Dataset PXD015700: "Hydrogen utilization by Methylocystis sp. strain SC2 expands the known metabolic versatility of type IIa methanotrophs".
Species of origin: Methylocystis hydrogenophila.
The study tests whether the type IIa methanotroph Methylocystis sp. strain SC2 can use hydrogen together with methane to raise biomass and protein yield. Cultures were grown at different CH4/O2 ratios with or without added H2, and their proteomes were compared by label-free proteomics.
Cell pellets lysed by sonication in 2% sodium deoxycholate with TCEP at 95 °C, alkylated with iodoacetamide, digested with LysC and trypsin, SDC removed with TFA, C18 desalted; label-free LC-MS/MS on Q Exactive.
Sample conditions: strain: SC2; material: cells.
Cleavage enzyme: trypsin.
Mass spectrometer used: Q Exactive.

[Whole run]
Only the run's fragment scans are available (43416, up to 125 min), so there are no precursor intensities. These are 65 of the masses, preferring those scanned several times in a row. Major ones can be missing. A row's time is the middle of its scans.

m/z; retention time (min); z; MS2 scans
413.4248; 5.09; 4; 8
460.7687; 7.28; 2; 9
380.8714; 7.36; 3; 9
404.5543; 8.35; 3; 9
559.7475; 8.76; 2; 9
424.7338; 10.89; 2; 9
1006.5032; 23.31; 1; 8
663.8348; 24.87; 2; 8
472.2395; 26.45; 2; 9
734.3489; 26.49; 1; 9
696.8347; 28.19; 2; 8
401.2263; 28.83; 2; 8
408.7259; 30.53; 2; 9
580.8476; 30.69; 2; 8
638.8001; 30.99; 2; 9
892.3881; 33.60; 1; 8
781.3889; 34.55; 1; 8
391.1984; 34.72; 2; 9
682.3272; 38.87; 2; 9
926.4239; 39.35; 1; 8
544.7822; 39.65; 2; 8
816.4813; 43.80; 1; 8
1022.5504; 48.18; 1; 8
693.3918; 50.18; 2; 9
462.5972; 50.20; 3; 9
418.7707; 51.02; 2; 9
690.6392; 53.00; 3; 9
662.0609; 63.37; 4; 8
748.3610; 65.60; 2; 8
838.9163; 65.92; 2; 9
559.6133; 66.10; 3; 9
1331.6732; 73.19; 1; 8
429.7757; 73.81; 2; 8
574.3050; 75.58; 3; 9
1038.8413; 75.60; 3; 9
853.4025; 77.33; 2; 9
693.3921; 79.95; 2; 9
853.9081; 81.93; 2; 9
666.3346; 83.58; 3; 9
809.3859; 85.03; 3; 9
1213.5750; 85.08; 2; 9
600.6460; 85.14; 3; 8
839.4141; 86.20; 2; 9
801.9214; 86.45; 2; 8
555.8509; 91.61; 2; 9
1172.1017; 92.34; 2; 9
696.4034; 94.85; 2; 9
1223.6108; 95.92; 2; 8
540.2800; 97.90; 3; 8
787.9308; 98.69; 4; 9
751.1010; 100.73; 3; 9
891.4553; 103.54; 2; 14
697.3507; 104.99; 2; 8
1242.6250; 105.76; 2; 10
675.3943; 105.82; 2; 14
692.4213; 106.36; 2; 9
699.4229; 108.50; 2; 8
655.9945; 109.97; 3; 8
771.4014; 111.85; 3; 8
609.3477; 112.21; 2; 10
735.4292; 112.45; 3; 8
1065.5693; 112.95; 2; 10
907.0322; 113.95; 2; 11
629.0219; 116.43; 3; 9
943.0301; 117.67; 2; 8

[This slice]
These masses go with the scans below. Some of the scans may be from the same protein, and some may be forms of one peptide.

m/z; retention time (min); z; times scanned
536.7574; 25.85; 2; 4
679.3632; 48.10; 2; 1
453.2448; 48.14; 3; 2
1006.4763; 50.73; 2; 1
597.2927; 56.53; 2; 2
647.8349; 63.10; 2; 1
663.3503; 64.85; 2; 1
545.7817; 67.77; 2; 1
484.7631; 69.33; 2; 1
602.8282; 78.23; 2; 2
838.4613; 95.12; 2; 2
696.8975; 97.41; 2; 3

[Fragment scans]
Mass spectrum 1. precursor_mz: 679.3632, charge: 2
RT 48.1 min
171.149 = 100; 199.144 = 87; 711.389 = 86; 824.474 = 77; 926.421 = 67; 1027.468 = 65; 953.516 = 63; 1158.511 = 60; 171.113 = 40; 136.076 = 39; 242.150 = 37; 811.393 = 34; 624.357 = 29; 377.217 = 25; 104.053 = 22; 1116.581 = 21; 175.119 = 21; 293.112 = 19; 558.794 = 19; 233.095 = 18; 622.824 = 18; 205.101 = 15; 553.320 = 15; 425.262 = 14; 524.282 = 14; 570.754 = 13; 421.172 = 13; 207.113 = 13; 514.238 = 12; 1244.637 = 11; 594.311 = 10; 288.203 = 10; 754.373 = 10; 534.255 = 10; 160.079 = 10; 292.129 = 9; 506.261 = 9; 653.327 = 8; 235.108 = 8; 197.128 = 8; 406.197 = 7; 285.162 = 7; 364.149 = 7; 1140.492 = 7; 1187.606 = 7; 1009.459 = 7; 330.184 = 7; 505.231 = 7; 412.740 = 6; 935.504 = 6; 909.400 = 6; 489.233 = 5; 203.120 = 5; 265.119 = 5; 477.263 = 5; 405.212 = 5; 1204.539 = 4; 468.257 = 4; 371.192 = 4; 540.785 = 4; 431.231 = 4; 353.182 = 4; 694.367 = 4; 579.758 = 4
ID: LGAYEISAQHLR
Assignment confidence: 50%
Other contenders: LGAYELSAQHLR (prob. 50%)
I/L variants: identical fragment masses.
Peak identities for the first candidate:
  175.119 y1
  288.203 y2
  425.262 y3
  553.320 y4
  624.357 y5
  711.389 y6
  824.474 y7
  412.740 y7++
  953.516 y8
  477.263 y8++
  1116.581 y9
  558.794 y9++
  1187.606 y10
  594.311 y10++
  1244.637 y11
  622.824 y11++
  171.113 b2
  242.150 b3
  405.212 b4
  534.255 b5
  694.367 y6-NH3
  935.504 y8-H2O
  468.257 y8-H2O++
  506.261 a5
  207.113 internal-AY-CO
  235.108 internal-AY
  265.119 internal-YE-CO
  292.129 internal-GAY
  293.112 internal-YE
  364.149 internal-AYE
  406.197 internal-YEI
  421.172 internal-GAYE
  136.076 Imm-Y
Probable co-eluting peptide: VVMTDGTEFTTR/2 at m/z 678.82, with b2 199.144, b3 330.184, y3 377.217, b4 431.231, y4 524.282, y5 653.327, y6 754.373, y7 811.393, y8 926.421, y9 1027.468, y10 1158.511

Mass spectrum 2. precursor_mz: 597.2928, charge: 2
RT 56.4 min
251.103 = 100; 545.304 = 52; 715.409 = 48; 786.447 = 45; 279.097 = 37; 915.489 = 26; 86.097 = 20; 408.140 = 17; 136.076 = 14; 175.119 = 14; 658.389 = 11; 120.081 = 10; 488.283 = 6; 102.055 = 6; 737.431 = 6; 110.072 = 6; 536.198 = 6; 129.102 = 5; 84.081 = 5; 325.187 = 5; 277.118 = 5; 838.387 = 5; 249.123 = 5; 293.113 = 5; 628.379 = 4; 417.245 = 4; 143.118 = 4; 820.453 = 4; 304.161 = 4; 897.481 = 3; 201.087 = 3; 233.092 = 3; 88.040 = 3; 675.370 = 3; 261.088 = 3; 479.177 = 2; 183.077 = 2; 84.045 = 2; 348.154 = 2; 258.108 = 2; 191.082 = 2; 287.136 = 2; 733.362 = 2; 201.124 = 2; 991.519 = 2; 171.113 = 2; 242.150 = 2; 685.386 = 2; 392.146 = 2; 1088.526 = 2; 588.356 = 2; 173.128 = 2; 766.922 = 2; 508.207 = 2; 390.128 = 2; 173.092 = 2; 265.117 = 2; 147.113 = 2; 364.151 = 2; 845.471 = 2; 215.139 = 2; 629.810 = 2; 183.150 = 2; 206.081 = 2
ID: DYEAGIGALER
Assignment confidence: 99%
Other contenders: none in contention
Peak identities:
  175.119 y1
  304.161 y2
  417.245 y3
  488.283 y4
  545.304 y5
  658.389 y6
  715.409 y7
  786.447 y8
  915.489 y9
  279.097 b2
  408.140 b3
  479.177 b4
  536.198 b5
  287.136 y2-NH3
  897.481 y9-H2O
  261.088 b2-H2O
  390.128 b3-H2O
  88.040 a1
  251.103 a2
  508.207 a5
  143.118 internal-GI-CO
  171.113 internal-GI
  173.092 internal-EA-CO
  183.077 internal-EA-H2O
  201.087 internal-EA
  242.150 internal-AGI
  258.108 internal-EAG
  265.117 internal-YE-CO
  293.113 internal-YE
  364.151 internal-YEA
  84.045 Imm-E-H2O
  86.097 Imm-L/I
  102.055 Imm-E
  136.076 Imm-Y

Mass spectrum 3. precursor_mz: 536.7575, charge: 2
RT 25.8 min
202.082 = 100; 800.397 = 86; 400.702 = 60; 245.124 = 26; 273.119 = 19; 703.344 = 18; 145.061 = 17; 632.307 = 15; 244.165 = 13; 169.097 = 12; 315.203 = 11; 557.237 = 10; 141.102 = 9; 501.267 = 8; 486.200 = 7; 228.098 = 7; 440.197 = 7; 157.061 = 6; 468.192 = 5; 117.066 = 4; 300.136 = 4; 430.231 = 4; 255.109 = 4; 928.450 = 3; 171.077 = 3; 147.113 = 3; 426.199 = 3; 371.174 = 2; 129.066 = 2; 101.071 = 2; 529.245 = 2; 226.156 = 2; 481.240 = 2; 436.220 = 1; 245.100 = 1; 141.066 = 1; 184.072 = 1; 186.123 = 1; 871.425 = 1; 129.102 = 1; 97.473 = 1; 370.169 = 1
ID: no reliable match

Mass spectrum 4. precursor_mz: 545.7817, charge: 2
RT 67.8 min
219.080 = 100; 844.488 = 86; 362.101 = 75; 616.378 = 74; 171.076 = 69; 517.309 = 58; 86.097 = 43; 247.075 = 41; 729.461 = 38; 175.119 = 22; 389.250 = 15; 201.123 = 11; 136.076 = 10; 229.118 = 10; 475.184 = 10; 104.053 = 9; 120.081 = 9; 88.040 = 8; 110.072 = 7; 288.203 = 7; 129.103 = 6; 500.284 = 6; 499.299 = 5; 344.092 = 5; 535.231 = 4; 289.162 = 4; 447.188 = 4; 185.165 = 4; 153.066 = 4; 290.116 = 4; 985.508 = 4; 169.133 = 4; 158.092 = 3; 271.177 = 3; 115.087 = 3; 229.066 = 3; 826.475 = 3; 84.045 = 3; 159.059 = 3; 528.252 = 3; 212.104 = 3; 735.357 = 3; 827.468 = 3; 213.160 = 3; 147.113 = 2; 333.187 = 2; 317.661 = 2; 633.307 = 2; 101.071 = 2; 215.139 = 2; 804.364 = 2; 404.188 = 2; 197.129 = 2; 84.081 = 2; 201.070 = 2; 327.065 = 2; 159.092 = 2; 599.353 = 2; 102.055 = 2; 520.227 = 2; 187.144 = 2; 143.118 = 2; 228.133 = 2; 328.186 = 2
ID: DMDIVQTLR
Assignment confidence: 45%
Other contenders: DMDLVQTLR (prob. 45%)
I/L variants: identical fragment masses.
Peak identities for the first candidate:
  175.119 y1
  288.203 y2
  389.250 y3
  517.309 y4
  616.378 y5
  729.461 y6
  844.488 y7
  247.075 b2
  362.101 b3
  475.184 b4
  158.092 y1-NH3
  271.177 y2-NH3
  499.299 y4-H2O
  500.284 y4-NH3
  599.353 y5-NH3
  826.475 y7-H2O
  827.468 y7-NH3
  229.066 b2-H2O
  344.092 b3-H2O
  88.040 a1
  219.080 a2
  447.188 a4
  185.165 internal-IV-CO
  187.144 internal-TL-CO
  197.129 internal-TL-H2O
  201.123 internal-DI-CO
  213.160 internal-IV
  215.139 internal-TL
  228.133 internal-VQ
  229.118 internal-DI
  328.186 internal-DIV
  84.045 Imm-Q-NH3
  86.097 Imm-L/I
  101.071 Imm-Q
  104.053 Imm-M

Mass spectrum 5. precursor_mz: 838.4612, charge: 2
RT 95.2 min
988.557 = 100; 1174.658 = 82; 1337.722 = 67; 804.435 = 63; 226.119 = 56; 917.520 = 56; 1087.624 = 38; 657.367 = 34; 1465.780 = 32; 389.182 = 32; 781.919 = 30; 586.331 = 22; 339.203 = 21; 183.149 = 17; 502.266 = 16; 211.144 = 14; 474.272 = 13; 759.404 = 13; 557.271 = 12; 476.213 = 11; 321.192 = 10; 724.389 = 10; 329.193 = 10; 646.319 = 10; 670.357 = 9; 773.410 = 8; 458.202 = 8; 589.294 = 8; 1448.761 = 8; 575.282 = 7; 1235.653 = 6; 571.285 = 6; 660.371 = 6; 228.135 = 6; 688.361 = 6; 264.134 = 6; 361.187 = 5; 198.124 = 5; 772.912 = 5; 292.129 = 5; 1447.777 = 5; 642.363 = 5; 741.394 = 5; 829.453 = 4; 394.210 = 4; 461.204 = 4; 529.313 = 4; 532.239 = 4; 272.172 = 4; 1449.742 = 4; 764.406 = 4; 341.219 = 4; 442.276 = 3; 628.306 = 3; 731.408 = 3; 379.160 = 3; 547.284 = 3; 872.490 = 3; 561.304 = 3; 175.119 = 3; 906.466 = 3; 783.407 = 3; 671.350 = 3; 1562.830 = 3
ID: unidentified

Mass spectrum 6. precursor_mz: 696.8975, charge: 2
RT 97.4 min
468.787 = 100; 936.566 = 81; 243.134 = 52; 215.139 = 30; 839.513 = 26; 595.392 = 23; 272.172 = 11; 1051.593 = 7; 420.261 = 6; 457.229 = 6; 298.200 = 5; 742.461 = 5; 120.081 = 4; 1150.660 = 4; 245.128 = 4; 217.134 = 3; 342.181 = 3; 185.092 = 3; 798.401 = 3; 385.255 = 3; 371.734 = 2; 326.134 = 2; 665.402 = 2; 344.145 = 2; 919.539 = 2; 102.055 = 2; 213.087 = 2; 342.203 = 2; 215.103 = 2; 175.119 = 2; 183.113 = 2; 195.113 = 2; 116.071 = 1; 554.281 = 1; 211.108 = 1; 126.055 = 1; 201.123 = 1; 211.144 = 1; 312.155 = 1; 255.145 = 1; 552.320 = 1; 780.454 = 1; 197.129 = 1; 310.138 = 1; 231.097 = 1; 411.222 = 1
ID: LEVDPPFPIIPR
Assignment confidence: 99%
Other contenders: none in contention
Peak identities:
  175.119 y1
  272.172 y2
  385.255 y3
  595.392 y5
  742.461 y6
  371.734 y6++
  839.513 y7
  420.261 y7++
  936.566 y8
  468.787 y8++
  1051.593 y9
  1150.660 y10
  243.134 b2
  342.203 b3
  457.229 b4
  554.281 b5
  798.401 b7
  255.145 y2-NH3
  919.539 y8-NH3
  215.139 a2
  185.092 internal-DP-CO
  195.113 internal-PP
  211.144 internal-PI
  213.087 internal-DP
  215.103 internal-VD
  217.134 internal-PF-CO
  245.128 internal-PF
  310.138 internal-DPP
  312.155 internal-VDP
  326.134 internal-EVD-H2O
  342.181 internal-PPF
  344.145 internal-EVD
  552.320 internal-PPFPI
  665.402 internal-PPFPII
  102.055 Imm-E
  120.081 Imm-F

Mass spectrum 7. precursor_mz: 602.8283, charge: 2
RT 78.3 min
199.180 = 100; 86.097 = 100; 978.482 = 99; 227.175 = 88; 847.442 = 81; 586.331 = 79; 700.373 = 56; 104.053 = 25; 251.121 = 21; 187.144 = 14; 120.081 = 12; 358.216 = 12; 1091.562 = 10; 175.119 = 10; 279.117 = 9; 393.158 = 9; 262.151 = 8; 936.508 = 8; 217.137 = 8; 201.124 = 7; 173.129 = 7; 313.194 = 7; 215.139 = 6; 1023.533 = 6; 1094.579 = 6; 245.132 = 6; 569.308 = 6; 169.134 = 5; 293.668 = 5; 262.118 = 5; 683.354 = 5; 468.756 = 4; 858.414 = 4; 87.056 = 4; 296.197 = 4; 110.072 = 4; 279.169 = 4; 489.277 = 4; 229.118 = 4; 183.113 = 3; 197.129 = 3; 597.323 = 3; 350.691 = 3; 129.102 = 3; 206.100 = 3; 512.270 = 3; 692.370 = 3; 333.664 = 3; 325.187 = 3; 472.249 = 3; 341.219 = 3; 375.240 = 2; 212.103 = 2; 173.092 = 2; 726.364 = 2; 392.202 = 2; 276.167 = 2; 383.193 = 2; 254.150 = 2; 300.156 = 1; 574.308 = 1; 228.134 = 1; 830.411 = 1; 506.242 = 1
ID: LLMFNPNLSR
Assignment confidence: 99%
Other contenders: none in contention
Peak identities:
  175.119 y1
  262.151 y2
  489.277 y4
  586.331 y5
  293.668 y5++
  700.373 y6
  350.691 y6++
  847.442 y7
  978.482 y8
  1091.562 y9
  227.175 b2
  358.216 b3
  472.249 y4-NH3
  569.308 y5-NH3
  683.354 y6-NH3
  199.180 a2
  173.129 internal-LS-CO
  183.113 internal-LS-H2O
  201.124 internal-LS
  212.103 internal-NP
  217.137 internal-LM-CO
  228.134 internal-NL
  245.132 internal-LM
  251.121 internal-MF-CO
  262.118 internal-FN
  279.117 internal-MF
  325.187 internal-PNL
  392.202 internal-LMF
  393.158 internal-MFN
  506.242 internal-LMFN
  86.097 Imm-L/I
  87.056 Imm-N
  104.053 Imm-M
  120.081 Imm-F

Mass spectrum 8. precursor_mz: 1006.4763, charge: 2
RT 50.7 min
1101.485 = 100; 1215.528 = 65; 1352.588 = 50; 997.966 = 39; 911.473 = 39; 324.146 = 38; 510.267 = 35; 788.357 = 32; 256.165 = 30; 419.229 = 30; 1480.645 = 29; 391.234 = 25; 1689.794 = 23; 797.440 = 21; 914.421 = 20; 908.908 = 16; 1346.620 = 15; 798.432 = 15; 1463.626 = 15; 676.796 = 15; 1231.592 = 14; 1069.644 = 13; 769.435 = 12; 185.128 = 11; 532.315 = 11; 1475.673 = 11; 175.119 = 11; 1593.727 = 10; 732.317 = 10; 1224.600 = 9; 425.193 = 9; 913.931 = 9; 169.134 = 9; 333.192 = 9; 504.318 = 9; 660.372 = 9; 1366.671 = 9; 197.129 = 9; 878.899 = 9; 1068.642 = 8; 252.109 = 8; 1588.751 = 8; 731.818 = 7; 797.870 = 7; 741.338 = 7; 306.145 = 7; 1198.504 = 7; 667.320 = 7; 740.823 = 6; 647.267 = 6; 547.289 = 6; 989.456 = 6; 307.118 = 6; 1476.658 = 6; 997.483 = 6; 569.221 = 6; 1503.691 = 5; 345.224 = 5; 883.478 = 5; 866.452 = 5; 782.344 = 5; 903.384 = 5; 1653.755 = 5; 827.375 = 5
ID: LAAYIQHNPTDYDATYR
Assignment confidence: 99%
Other contenders: none in contention
Peak identities:
  175.119 y1
  510.267 y4
  788.357 y6
  903.384 y7
  1101.485 y9
  1215.528 y10
  1352.588 y11
  676.796 y11++
  1480.645 y12
  740.823 y12++
  1593.727 y13
  878.899 y14++
  914.421 y15++
  185.128 b2
  256.165 b3
  419.229 b4
  532.315 b5
  660.372 b6
  911.473 b8
  1224.600 b11
  1198.504 y10-NH3
  1463.626 y12-NH3
  731.818 y12-H2O++
  732.317 y12-NH3++
  391.234 a4
  504.318 a5
  883.478 a8
  997.483 precursor-H2O++
  997.966 precursor-NH3++
  252.109 internal-HN
  306.145 internal-AAY

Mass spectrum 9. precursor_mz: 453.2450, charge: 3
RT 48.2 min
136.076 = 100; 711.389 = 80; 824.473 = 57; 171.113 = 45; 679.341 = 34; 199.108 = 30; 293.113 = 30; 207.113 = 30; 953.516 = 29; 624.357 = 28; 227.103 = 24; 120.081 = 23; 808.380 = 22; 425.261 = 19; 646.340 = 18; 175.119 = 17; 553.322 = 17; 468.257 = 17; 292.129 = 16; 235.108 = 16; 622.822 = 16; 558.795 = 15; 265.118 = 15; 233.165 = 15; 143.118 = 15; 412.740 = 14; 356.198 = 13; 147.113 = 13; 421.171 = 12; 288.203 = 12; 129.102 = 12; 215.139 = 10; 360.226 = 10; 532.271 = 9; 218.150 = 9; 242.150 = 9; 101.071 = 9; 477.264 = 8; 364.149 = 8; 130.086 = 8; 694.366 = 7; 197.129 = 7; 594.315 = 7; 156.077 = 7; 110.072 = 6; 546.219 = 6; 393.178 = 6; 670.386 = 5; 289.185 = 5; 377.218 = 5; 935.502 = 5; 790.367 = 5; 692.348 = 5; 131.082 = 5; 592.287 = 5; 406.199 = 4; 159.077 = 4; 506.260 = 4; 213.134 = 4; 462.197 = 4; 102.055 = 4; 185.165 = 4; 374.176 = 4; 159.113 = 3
ID: LGAYEISAQHLR
Assignment confidence: 50%
Other contenders: LGAYELSAQHLR (prob. 50%)
I/L variants: identical fragment masses.
Peak identities for the first candidate:
  175.119 y1
  288.203 y2
  425.261 y3
  213.134 y3++
  553.322 y4
  624.357 y5
  711.389 y6
  356.198 y6++
  824.473 y7
  412.740 y7++
  953.516 y8
  477.264 y8++
  558.795 y9++
  594.315 y10++
  622.822 y11++
  171.113 b2
  242.150 b3
  694.366 y6-NH3
  935.502 y8-H2O
  468.257 y8-H2O++
  143.118 a2
  131.082 internal-SA-CO
  159.077 internal-SA
  207.113 internal-AY-CO
  235.108 internal-AY
  265.118 internal-YE-CO
  292.129 internal-GAY
  293.113 internal-YE
  364.149 internal-AYE
  406.199 internal-YEI
  421.171 internal-GAYE
  101.071 Imm-Q
  102.055 Imm-E
  110.072 Imm-H
  136.076 Imm-Y

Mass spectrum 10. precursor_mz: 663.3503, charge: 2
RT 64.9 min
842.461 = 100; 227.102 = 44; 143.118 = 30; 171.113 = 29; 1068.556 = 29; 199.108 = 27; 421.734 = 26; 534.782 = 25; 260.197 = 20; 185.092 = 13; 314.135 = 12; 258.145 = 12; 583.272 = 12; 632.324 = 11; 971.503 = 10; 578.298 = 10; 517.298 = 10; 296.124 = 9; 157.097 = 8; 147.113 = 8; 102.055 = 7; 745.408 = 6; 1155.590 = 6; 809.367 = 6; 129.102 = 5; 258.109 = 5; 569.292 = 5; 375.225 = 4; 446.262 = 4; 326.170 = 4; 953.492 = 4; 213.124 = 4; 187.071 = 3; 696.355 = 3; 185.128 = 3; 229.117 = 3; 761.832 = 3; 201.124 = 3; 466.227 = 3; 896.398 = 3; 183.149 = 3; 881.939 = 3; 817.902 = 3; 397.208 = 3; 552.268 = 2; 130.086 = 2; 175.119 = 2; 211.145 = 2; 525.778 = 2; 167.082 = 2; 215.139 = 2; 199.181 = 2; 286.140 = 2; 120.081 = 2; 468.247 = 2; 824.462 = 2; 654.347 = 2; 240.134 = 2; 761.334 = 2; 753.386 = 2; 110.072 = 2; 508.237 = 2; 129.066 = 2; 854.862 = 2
ID: GLSPEPLDAADLK
Assignment confidence: 99%
Other contenders: none in contention
Peak identities:
  147.113 y1
  260.197 y2
  375.225 y3
  446.262 y4
  517.298 y5
  632.324 y6
  745.408 y7
  842.461 y8
  421.734 y8++
  971.503 y9
  1068.556 y10
  534.782 y10++
  1155.590 y11
  578.298 y11++
  171.113 b2
  258.145 b3
  129.102 y1-H2O
  130.086 y1-NH3
  953.492 y9-H2O
  525.778 y10-H2O++
  569.292 y11-H2O++
  240.134 b3-H2O
  466.227 b5-H2O
  143.118 a2
  654.347 precursor-H2O++
  157.097 internal-SP-CO
  167.082 internal-SP-H2O
  183.149 internal-PL-CO
  185.092 internal-SP
  187.071 internal-DA
  199.108 internal-PE-CO
  201.124 internal-LS
  211.145 internal-PL
  227.102 internal-PE
  229.117 internal-LD
  258.109 internal-DAA
  296.124 internal-SPE-H2O
  314.135 internal-SPE
  326.170 internal-PLD
  397.208 internal-PLDA
  468.247 internal-PLDAA
  552.268 internal-PEPLD
  583.272 internal-PLDAAD
  102.055 Imm-E

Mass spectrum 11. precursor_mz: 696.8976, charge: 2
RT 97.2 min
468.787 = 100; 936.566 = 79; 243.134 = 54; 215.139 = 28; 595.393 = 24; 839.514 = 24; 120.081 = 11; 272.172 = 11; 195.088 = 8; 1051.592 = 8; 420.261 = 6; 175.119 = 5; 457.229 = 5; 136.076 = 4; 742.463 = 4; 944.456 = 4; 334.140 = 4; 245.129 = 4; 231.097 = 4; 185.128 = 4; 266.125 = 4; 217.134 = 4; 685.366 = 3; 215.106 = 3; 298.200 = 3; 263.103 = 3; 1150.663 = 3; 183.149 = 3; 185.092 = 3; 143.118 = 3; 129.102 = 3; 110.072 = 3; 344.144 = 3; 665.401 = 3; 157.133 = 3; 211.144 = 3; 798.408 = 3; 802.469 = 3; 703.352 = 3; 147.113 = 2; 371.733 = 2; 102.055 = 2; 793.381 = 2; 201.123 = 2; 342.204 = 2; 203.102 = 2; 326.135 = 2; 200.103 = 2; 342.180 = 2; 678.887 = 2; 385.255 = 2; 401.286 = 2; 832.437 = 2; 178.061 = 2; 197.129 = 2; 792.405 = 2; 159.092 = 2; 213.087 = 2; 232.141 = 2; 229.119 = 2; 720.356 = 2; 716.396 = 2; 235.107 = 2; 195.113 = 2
Same precursor as scan 6 and at about the same time. Recurring here: scan 6's y6, y6++, y7, y7++, y8, y8++, y9 and y10.
ID: LEVDPPFPIIPR
Assignment confidence: 99%
Other contenders: none in contention
Peak identities:
  175.119 y1
  272.172 y2
  385.255 y3
  595.393 y5
  742.463 y6
  371.733 y6++
  839.514 y7
  420.261 y7++
  936.566 y8
  468.787 y8++
  1051.592 y9
  1150.663 y10
  243.134 b2
  342.204 b3
  457.229 b4
  798.408 b7
  215.139 a2
  183.149 internal-PI-CO
  185.092 internal-DP-CO
  195.113 internal-PP
  201.123 internal-EV-CO
  211.144 internal-PI
  213.087 internal-DP
  217.134 internal-PF-CO
  229.119 internal-EV
  245.129 internal-PF
  326.135 internal-EVD-H2O
  342.180 internal-PPF
  344.144 internal-EVD
  665.401 internal-PPFPII
  102.055 Imm-E
  120.081 Imm-F

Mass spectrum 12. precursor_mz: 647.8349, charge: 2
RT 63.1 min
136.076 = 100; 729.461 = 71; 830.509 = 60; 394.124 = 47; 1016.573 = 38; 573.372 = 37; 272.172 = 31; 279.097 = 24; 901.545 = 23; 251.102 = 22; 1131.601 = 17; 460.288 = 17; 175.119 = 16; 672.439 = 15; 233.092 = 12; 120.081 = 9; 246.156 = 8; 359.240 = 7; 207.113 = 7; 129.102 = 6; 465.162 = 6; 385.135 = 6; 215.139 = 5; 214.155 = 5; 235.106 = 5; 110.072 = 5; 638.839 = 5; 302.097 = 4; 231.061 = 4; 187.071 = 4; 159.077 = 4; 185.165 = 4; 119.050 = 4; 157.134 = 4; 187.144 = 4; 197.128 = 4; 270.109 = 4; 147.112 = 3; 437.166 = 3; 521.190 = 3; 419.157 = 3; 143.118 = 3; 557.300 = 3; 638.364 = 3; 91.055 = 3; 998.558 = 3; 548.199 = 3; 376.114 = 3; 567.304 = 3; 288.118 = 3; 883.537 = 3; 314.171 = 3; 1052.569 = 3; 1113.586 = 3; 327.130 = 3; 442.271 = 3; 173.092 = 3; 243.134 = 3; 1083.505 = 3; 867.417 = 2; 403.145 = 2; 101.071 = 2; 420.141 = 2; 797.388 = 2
ID: YDDATGVLTIAR
Assignment confidence: 99%
Other contenders: none in contention
Peak identities:
  175.119 y1
  246.156 y2
  359.240 y3
  460.288 y4
  573.372 y5
  672.439 y6
  729.461 y7
  830.509 y8
  901.545 y9
  1016.573 y10
  1131.601 y11
  279.097 b2
  394.124 b3
  465.162 b4
  883.537 y9-H2O
  998.558 y10-H2O
  1113.586 y11-H2O
  557.300 y11-H2O++
  376.114 b3-H2O
  548.199 b5-H2O
  251.102 a2
  437.166 a4
  159.077 internal-TG
  173.092 internal-AT
  187.071 internal-DA
  187.144 internal-LT-CO
  197.128 internal-LT-H2O
  215.139 internal-LT
  231.061 internal-DD
  270.109 internal-DAT-H2O
  288.118 internal-DAT
  302.097 internal-DDA
  403.145 internal-DDAT
  136.076 Imm-Y

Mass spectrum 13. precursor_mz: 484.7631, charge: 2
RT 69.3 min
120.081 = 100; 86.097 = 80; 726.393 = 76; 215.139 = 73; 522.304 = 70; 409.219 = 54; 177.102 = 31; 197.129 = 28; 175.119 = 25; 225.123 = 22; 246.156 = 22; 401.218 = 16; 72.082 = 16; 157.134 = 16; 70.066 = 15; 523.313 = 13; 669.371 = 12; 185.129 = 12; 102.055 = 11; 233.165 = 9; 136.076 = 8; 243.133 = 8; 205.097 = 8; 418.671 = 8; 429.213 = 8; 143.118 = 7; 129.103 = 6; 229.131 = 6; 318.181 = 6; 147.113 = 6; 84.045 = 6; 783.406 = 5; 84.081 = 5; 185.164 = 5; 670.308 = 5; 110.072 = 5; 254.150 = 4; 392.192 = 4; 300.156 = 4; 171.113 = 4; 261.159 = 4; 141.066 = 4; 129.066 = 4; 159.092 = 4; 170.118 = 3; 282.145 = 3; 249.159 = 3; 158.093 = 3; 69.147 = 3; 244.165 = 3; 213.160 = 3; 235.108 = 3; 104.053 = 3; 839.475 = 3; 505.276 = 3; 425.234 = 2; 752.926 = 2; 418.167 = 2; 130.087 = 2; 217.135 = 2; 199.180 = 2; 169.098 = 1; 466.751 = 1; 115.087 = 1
ID: ELGFLYAR
Assignment confidence: 99%
Other contenders: none in contention
Peak identities:
  175.119 y1
  246.156 y2
  409.219 y3
  522.304 y4
  669.371 y5
  726.393 y6
  839.475 y7
  243.133 b2
  300.156 b3
  158.093 y1-NH3
  229.131 y2-NH3
  392.192 y3-NH3
  505.276 y4-NH3
  225.123 b2-H2O
  282.145 b3-H2O
  429.213 b4-H2O
  102.055 a1
  215.139 a2
  143.118 internal-LG-CO
  171.113 internal-LG
  177.102 internal-GF-CO
  205.097 internal-GF
  233.165 internal-FL-CO
  235.108 internal-YA
  261.159 internal-FL
  318.181 internal-LGF
  84.045 Imm-E-H2O
  86.097 Imm-L/I
  120.081 Imm-F
  136.076 Imm-Y

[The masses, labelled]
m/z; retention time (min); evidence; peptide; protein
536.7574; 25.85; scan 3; unlabelled; -
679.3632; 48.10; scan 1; LGAYEISAQHLR (I or L uncertain); Tetratricopeptide repeat protein (A0ABX6ENG9)
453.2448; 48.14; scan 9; LGAYEISAQHLR (I or L uncertain); Tetratricopeptide repeat protein (A0ABX6ENG9)
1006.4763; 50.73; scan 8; LAAYIQHNPTDYDATYR; Tetratricopeptide repeat protein (A0ABX6ENG9)
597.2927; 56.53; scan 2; DYEAGIGALER; Tetratricopeptide repeat protein (A0ABX6ENG9)
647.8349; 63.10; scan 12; YDDATGVLTIAR; MOSC domain-containing protein (A0ABX6EKT4)
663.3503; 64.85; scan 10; GLSPEPLDAADLK; MOSC domain-containing protein (A0ABX6EKT4)
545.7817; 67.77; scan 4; DMDIVQTLR (I or L uncertain); MOSC domain-containing protein (A0ABX6EKT4)
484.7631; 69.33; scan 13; ELGFLYAR; Tetratricopeptide repeat protein (A0ABX6ENG9)
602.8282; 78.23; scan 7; LLMFNPNLSR; a variant or close relative of Tetratricopeptide repeat protein (A0ABX6ENG9)
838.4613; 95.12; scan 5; unlabelled; -
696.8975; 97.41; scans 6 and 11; LEVDPPFPIIPR; Tetratricopeptide repeat protein (A0ABX6ENG9)

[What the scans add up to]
- Scans 1, 2, 6, 7, 8, 9, 11 and 13: 6 peptides of Tetratricopeptide repeat protein (F7D13_15945, A0ABX6ENG9, Methylocystis rosea) or of its close relatives.
- Scans 4, 10 and 12: 3 peptides of MOSC domain-containing protein (F7D13_13800, A0ABX6EKT4, Methylocystis rosea). These scans cover residues 13-25, 74-85 and 214-222 of its 265 residues.